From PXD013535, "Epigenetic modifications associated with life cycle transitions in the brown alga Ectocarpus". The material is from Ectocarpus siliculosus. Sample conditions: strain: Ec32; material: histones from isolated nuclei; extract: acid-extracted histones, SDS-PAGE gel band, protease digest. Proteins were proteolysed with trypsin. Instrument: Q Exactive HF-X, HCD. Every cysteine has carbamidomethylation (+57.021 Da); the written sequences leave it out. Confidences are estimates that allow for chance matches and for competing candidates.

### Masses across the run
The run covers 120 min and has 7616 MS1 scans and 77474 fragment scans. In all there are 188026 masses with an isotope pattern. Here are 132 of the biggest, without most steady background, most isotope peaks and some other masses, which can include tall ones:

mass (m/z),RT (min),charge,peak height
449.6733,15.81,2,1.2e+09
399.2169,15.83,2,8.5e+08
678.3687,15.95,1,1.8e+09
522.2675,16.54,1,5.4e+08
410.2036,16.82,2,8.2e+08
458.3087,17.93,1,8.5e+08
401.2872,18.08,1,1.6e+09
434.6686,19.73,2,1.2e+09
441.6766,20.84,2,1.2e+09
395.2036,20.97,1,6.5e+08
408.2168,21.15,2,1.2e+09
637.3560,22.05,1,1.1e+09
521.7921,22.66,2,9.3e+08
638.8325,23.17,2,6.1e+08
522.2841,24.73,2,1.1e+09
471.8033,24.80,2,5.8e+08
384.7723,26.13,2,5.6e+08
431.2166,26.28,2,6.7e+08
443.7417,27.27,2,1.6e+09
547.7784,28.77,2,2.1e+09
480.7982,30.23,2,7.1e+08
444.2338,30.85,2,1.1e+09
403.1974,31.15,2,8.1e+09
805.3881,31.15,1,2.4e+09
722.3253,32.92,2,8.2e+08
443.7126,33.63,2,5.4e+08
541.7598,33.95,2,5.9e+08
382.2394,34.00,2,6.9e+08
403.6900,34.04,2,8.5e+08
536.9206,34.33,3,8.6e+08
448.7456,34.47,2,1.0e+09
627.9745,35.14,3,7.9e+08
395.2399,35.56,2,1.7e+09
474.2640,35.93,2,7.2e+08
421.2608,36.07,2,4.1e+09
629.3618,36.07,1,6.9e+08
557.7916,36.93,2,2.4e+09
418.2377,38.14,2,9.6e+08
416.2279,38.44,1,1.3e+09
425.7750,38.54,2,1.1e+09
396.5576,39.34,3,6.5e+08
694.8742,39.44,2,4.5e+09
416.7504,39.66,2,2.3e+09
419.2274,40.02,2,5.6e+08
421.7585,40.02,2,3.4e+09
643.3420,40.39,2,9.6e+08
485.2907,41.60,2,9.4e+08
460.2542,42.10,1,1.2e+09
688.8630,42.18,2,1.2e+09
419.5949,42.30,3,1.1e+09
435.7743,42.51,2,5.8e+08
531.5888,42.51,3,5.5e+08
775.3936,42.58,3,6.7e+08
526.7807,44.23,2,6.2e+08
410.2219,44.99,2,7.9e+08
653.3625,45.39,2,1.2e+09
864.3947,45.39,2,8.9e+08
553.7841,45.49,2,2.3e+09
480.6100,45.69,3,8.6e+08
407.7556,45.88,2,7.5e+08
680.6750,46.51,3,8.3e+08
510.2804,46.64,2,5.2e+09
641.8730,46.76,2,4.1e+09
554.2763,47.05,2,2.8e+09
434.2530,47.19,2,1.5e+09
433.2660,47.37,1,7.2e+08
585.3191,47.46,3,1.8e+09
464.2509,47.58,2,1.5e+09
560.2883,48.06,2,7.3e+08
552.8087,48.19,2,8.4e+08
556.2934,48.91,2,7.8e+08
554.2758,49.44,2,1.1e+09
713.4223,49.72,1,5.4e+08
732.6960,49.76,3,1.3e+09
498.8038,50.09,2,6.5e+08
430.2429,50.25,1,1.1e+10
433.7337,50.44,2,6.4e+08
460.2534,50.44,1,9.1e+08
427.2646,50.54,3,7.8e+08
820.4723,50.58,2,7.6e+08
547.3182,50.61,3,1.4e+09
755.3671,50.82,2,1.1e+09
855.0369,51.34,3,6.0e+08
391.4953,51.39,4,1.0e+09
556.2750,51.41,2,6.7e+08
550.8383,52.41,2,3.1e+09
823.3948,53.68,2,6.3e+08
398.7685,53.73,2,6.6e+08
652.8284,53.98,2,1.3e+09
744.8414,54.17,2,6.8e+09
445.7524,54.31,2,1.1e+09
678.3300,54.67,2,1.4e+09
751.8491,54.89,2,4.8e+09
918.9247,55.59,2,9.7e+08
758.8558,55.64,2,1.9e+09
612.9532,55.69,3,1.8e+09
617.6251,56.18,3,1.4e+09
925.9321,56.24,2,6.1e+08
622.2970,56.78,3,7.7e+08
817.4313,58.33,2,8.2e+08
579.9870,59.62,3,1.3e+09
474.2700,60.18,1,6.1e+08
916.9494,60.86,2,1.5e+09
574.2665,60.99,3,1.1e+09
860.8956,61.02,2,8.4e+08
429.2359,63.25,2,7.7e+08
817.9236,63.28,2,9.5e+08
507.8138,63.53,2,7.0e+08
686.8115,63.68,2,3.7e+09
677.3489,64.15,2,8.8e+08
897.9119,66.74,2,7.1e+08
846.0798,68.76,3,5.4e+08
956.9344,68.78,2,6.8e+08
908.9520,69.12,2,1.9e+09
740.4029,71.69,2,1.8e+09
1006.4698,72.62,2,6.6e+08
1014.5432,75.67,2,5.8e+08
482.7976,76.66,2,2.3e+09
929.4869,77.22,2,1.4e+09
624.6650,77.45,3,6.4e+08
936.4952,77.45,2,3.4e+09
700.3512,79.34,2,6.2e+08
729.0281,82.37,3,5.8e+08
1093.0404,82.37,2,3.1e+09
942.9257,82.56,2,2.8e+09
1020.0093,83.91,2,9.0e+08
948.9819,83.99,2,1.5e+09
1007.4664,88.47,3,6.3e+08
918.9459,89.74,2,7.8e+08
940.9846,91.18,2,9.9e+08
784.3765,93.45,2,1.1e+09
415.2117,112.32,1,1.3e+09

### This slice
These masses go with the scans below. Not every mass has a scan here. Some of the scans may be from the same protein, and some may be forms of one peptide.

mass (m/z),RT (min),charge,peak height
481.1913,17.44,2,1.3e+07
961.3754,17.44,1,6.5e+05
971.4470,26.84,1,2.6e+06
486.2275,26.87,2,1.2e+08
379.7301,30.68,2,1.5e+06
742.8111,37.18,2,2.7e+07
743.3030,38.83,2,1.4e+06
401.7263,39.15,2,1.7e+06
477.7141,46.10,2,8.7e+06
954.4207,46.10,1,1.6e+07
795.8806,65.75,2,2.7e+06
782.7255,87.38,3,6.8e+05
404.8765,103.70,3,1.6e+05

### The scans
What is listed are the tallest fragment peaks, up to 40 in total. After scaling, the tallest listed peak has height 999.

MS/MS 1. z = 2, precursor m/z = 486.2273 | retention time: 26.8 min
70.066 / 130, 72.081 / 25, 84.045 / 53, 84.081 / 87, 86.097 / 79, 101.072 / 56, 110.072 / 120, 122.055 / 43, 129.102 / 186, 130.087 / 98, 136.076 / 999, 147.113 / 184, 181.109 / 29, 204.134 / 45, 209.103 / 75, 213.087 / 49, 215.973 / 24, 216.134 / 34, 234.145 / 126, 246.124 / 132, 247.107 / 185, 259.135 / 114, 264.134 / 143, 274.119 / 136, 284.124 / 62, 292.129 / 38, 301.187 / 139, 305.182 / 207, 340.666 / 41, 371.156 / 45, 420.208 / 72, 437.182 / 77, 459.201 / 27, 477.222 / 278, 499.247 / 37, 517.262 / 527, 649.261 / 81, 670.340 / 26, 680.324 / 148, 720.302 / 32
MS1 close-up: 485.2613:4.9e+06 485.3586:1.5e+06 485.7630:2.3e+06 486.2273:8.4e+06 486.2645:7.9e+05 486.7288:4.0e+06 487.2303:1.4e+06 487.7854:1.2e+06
Candidates, best first:
- QYYPDASK, secure, 99%
Protein: Photosystem II 11 kDa protein (PSB, D8LJ72)
Explained peaks:
- 70.07: imm(P)
- 84.05: imm(Q-NH3)
- 84.08: imm(K-NH3)
- 101.07: a1+
- 129.10: y1-H2O+
- 130.09: y1-NH3+
- 136.08: imm(Y)
- 147.11: y1+
- 213.09: PD internal
- 216.13: y2-H2O+
- 234.15: y2+
- 259.14: y5++
- 264.13: a2+
- 274.12: b2-H2O+
- 284.12: PDA internal
- 292.13: b2+
- 305.18: y3+
- 340.67: y6++
- 371.16: PDAS internal
- 420.21: y4+
- 437.18: b3-H2O+
- 477.22: prec-H2O++
- 499.25: y5-H2O+
- 517.26: y5+
- 649.26: b5-H2O+
- 680.32: y6+
- 720.30: b6-H2O+

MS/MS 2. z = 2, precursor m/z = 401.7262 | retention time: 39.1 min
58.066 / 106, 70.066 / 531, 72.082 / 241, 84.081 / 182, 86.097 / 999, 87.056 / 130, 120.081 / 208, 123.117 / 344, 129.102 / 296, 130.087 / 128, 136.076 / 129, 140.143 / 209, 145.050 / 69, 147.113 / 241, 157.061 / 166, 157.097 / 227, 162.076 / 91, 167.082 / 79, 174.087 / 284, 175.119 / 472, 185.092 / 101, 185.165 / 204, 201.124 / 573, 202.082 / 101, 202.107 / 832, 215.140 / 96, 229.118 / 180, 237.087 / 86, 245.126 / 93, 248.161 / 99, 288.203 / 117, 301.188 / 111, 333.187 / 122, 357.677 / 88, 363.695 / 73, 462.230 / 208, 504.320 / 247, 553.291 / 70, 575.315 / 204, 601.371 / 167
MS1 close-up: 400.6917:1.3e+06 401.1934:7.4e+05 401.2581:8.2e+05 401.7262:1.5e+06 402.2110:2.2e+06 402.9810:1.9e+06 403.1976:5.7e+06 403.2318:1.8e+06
Candidates, best first:
- NSPPFLK, probable, 95%
Protein: Mgm1 homolog, dynamin-related GTPase (Mgm1, D8LJA2)
Explained peaks:
- 70.07: imm(P)
- 84.08: imm(K-NH3)
- 86.10: imm(L/I)
- 87.06: a1+
- 120.08: imm(F)
- 129.10: y1-H2O+
- 130.09: y1-NH3+
- 147.11: y1+
- 174.09: a2+
- 202.08: b2+
- 301.19: y5++
- 504.32: y4+
- 601.37: y5+

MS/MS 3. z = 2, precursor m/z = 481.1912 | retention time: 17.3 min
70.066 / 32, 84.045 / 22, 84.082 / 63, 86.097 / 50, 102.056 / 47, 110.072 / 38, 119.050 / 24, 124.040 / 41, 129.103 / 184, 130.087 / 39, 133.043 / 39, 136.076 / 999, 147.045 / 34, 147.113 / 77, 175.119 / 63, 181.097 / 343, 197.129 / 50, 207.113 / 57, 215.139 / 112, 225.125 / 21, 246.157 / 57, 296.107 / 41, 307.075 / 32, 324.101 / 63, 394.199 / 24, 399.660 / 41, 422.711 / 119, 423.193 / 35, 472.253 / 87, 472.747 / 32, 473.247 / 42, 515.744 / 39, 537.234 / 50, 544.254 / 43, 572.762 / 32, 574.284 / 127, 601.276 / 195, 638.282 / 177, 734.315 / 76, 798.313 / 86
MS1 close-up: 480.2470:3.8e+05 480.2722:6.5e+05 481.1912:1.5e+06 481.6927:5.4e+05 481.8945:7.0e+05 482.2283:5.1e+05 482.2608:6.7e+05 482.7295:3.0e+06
Candidates, best first:
- YCTNM[+15.9949]EK, secure, 99%
Protein: Photosystem II 11 kDa protein (PSB, D8LJ72)
Explained peaks:
- 84.05: imm(E-H2O)
- 84.08: imm(K-NH3)
- 102.06: imm(E)
- 129.10: y1-H2O+
- 130.09: y1-NH3+
- 133.04: imm(C(cam))
- 136.08: imm(Y)
- 147.11: y1+
- 296.11: a2+
- 324.10: b2+
- 399.66: y6++
- 423.19: y3+
- 537.23: y4+
- 574.28: y5-CH4SO+
- 638.28: y5+
- 734.32: y6-CH4SO+
- 798.31: y6+

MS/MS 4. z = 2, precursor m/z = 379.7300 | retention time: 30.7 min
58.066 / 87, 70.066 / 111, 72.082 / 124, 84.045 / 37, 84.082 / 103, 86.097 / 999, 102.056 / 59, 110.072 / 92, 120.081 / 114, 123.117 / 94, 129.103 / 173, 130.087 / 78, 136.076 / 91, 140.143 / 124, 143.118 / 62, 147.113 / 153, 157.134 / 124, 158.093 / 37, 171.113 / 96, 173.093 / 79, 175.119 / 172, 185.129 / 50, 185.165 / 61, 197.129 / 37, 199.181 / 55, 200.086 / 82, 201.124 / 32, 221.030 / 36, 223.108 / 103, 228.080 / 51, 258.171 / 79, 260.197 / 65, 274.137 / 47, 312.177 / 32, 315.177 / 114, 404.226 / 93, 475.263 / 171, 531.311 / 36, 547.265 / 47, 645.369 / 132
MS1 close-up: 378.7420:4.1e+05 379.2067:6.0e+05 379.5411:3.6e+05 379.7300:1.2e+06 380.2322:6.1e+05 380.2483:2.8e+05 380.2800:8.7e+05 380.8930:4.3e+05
Candidates, best first:
- IGLAATGR, probable, 90%
- IGLTQAR, outside chance, 5%
Protein: Uncharacterized protein (Esi_0049_0068, D7G2Y2)
Explained peaks (first sequence):
- 86.10: imm(L/I)
- 143.12: a2+
- 157.13: LA-CO internal
- 158.09: y1-NH3+
- 171.11: b2+
- 173.09: AT internal
- 175.12: y1+
- 185.13: LA internal
- 315.18: y3-H2O+
- 404.23: y4+
- 475.26: y5+
- 645.37: y7+

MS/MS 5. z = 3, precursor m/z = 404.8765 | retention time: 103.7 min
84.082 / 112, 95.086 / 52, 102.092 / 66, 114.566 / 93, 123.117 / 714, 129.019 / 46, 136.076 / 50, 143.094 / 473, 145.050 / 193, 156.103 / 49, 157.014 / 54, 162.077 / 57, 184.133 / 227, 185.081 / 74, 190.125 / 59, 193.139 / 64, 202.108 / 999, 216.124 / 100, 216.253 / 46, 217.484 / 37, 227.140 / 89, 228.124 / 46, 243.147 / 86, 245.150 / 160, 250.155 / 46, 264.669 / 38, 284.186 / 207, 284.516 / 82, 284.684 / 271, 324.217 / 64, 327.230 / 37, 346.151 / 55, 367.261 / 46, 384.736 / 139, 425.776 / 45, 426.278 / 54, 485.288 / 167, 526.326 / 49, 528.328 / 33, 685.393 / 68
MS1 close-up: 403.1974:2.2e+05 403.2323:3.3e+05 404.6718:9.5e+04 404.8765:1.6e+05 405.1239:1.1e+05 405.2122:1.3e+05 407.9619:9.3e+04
Candidates, best first: none found

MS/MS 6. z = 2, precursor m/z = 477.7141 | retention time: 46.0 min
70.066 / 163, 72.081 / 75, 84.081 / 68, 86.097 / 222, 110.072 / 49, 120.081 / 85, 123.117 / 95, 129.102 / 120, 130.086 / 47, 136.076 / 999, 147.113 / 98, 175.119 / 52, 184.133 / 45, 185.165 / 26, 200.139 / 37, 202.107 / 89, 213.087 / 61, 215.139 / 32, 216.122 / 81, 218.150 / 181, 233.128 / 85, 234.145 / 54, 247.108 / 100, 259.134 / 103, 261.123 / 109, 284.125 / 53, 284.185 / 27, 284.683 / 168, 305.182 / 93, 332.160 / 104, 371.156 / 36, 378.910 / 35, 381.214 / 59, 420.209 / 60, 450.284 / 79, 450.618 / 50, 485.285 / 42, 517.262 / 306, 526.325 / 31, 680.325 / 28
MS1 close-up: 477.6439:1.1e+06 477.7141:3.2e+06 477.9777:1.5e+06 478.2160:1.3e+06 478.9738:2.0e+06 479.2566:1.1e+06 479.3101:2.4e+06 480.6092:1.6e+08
Relative to scan 1, the neutral mass is about 17.03 Da lighter. Shared peaks include that scan's y1+, y2+, y3+, y4+, y5+, y5++ and y6+.
Candidates, best first:
- [-17.0265]-QYYPDASK, secure, 99%
Protein: Photosystem II 11 kDa protein (PSB, D8LJ72)
Explained peaks:
- 70.07: imm(P)
- 84.08: imm(K-NH3)
- 129.10: y1-H2O+
- 130.09: y1-NH3+
- 136.08: imm(Y)
- 147.11: y1+
- 213.09: PD internal
- 233.13: YP-CO internal
- 234.15: y2+
- 247.11: a2+
- 259.13: y5++
- 261.12: YP internal
- 284.13: PDA internal
- 305.18: y3+
- 371.16: PDAS internal
- 420.21: y4+
- 517.26: y5+
- 680.33: y6+

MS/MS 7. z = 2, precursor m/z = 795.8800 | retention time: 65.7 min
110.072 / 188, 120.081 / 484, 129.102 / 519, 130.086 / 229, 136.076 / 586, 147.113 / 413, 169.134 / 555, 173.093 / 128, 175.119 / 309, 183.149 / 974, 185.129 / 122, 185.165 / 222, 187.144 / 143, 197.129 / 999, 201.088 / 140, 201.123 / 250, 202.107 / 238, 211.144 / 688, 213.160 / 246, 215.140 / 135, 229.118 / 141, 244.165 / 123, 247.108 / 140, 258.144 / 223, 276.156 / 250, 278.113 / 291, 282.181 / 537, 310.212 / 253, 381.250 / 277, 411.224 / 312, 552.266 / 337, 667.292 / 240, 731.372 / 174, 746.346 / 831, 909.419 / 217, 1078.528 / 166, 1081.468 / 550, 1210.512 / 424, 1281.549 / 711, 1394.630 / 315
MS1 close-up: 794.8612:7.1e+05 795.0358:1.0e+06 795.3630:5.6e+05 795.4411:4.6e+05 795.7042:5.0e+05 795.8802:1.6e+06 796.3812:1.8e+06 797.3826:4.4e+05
Candidates, best first:
- VPLAEGDLEDFEEK, secure, 99%
Protein: Arginine biosynthesis bifunctional protein ArgJ, mitochondrial (Esi_0476_0015, D7G2H9)
Explained peaks:
- 120.08: imm(F)
- 129.10: y1-H2O+
- 130.09: y1-NH3+
- 147.11: y1+
- 169.13: a2+
- 173.09: AE-CO internal
- 183.15: PL-CO internal
- 185.13: LA internal
- 197.13: b2+
- 201.09: AE internal
- 201.12: DL-CO internal
- 211.14: PL internal
- 229.12: DL internal
- 258.14: y2-H2O+
- 276.16: y2+
- 282.18: PLA internal
- 310.21: b3+
- 381.25: b4+
- 411.22: PLAE internal
- 552.27: y4+
- 667.29: y5+
- 746.35: y13++
- 909.42: y7+
- 1081.47: y9+
- 1210.51: y10+
- 1281.55: y11+
- 1394.63: y12+

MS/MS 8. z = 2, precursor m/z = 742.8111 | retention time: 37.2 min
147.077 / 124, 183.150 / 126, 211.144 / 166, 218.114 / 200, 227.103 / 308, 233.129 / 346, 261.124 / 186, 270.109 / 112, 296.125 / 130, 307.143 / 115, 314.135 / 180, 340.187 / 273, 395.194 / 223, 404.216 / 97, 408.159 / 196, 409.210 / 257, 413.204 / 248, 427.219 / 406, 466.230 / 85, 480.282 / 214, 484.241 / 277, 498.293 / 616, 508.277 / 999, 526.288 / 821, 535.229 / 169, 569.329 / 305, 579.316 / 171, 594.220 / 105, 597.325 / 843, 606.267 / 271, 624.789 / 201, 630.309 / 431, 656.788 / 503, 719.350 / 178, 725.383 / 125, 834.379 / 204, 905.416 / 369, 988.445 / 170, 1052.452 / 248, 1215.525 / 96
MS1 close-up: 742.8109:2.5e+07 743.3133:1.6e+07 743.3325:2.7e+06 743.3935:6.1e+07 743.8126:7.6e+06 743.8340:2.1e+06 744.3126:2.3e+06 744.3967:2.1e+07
Candidates, best first:
- GDPYM[+15.9949]ADIANNCK, secure, 99%
Protein: Photosystem II 11 kDa protein (PSB, D8LJ72)
Explained peaks:
- 270.11: b3+
- 307.14: y2+
- 408.16: PYM[+15.9949] internal
- 535.23: y4+
- 594.22: PYM[+15.9949]AD internal
- 606.27: y5+
- 624.79: y11-CH4SO++
- 656.79: y11++
- 719.35: y6+
- 834.38: y7+
- 905.42: y8+
- 1052.45: y9+
- 1215.53: y10+

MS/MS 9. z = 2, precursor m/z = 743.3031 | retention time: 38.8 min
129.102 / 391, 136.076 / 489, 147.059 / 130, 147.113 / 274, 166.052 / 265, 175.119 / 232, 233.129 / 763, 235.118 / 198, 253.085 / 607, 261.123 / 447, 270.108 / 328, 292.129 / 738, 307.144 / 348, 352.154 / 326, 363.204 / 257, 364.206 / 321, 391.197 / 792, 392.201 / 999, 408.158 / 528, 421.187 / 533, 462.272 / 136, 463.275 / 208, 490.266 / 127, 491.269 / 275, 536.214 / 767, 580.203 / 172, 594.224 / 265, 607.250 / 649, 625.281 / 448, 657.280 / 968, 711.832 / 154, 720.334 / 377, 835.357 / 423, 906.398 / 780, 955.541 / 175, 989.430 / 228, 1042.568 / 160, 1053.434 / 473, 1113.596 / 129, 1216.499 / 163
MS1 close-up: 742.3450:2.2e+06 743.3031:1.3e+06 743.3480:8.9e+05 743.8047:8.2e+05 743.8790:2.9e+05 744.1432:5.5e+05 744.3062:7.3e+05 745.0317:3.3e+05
Relative to scan 8, the neutral mass is about 0.98 Da heavier. Shared peaks include scan 8's b3+ and y2+. Moved by the same mass: scan 8's y4+ to 536.21, y5+ to 607.25, y6+ to 720.33, y7+ to 835.36, y8+ to 906.40.
Candidates, best first:
- GDPYM[+15.9949]ADIAN[+0.9840]NCK, probable, 95%
Protein: Photosystem II 11 kDa protein (PSB, D8LJ72)
Explained peaks:
- 129.10: y1-H2O+
- 136.08: imm(Y)
- 147.11: y1+
- 233.13: PY-CO internal
- 261.12: PY internal
- 270.11: b3+
- 307.14: y2+
- 352.15: y6-NH3++
- 408.16: PYM[+15.9949] internal
- 421.19: y3+
- 536.21: y4+
- 580.20: b5+
- 594.22: PYM[+15.9949]AD internal
- 607.25: y5+
- 625.28: y11-CH4SO++
- 657.28: y11++
- 720.33: y6+
- 835.36: y7+
- 906.40: y8+
- 989.43: y9-CH4SO+
- 1053.43: y9+
- 1216.50: y10+

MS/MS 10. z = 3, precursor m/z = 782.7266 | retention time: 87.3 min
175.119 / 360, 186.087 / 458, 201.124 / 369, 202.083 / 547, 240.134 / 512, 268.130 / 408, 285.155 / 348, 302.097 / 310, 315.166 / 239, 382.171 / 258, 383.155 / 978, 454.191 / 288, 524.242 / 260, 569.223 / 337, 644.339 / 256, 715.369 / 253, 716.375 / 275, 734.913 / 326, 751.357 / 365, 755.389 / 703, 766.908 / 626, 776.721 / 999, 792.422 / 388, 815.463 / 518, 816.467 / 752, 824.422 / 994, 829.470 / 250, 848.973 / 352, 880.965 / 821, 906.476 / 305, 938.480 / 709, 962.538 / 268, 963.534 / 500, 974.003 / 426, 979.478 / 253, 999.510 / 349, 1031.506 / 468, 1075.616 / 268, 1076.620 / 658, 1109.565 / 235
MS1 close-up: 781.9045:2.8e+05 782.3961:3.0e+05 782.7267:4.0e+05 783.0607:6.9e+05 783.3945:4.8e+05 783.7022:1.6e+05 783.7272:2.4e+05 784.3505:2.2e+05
Candidates, best first:
- QGVDADIN[+0.9840]GLRQVLDNLTM[+15.9949]EK, secure, 98%
Protein: Keratin, type I cytoskeletal 9 (KRT9, P35527, Homo sapiens) (or a close relative), a common contaminant
Explained peaks:
- 186.09: b2+
- 268.13: b3-NH3+
- 285.16: b3+
- 302.10: DAD internal
- 382.17: b4-H2O+
- 383.16: b4-NH3+
- 454.19: b5-NH3+
- 524.24: y4+
- 569.22: b6-NH3+
- 734.91: y13-CH4SO++
- 751.36: y6+
- 766.91: y13++
- 776.72: prec-H2O+++
- 792.42: y14-CH4SO++
- 824.42: y14++
- 880.97: y15++
- 906.48: y16-CH4SO++
- 938.48: y16++
- 974.00: y17++
- 979.48: y8+
- 999.51: y18-CH4SO++
- 1031.51: y18++
- 1109.57: y20++

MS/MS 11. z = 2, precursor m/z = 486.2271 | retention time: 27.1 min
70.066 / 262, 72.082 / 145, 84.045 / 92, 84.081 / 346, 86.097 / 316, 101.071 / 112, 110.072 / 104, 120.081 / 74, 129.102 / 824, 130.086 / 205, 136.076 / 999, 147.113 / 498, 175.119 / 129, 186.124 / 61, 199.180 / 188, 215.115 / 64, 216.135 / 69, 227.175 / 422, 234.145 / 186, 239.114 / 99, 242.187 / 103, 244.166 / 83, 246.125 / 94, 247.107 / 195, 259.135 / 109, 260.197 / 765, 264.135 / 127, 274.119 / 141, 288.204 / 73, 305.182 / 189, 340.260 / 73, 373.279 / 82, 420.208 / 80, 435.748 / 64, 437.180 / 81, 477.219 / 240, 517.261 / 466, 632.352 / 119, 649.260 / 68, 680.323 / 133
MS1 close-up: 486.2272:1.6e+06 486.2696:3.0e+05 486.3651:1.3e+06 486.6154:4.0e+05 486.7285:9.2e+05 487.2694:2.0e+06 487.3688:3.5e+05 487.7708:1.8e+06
The same precursor as scan 1 and at about the same time. The peaks in common include that scan's y1+, y2+, y3+, y4+, y5+, y5++ and y6+.
Candidates, best first:
- QYYPDASK, secure, 99%
Protein: Photosystem II 11 kDa protein (PSB, D8LJ72)
Explained peaks:
- 70.07: imm(P)
- 84.05: imm(Q-NH3)
- 84.08: imm(K-NH3)
- 101.07: a1+
- 129.10: y1-H2O+
- 130.09: y1-NH3+
- 136.08: imm(Y)
- 147.11: y1+
- 216.14: y2-H2O+
- 234.15: y2+
- 259.14: y5++
- 264.14: a2+
- 274.12: b2-H2O+
- 305.18: y3+
- 420.21: y4+
- 437.18: b3-H2O+
- 477.22: prec-H2O++
- 517.26: y5+
- 649.26: b5-H2O+
- 680.32: y6+

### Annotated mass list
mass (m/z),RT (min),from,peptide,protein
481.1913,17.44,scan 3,YCTNM[+15.9949]EK,PSB
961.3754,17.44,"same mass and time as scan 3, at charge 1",YCTNM[+15.9949]EK,PSB
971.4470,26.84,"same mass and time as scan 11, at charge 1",QYYPDASK,PSB
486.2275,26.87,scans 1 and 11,QYYPDASK,PSB
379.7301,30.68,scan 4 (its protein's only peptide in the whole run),IGLAATGR,Uncharacterized protein (D7G2Y2) (rests on one peptide)
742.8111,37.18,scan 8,GDPYM[+15.9949]ADIANNCK,PSB
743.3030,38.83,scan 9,GDPYM[+15.9949]ADIAN[+0.9840]NCK,PSB
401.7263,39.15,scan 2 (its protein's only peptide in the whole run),NSPPFLK,Mgm1 (rests on one peptide)
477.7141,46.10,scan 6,[-17.0265]-QYYPDASK,PSB
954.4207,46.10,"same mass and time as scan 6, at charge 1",[-17.0265]-QYYPDASK,PSB
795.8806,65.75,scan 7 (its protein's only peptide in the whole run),VPLAEGDLEDFEEK,"Arginine biosynthesis bifunctional protein ArgJ, mitochondrial (D7G2H9) (rests on one peptide)"
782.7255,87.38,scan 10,QGVDADIN[+0.9840]GLRQVLDNLTM[+15.9949]EK,"KRT9 of Homo sapiens (or a close relative), a contaminant"
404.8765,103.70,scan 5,unassigned,-

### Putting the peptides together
- Scans 1, 3, 6, 8, 9 and 11: 3 peptides of Photosystem II 11 kDa protein (PSB, D8LJ72). These scans cover residues 105-112 and 119-138 of its 206 residues.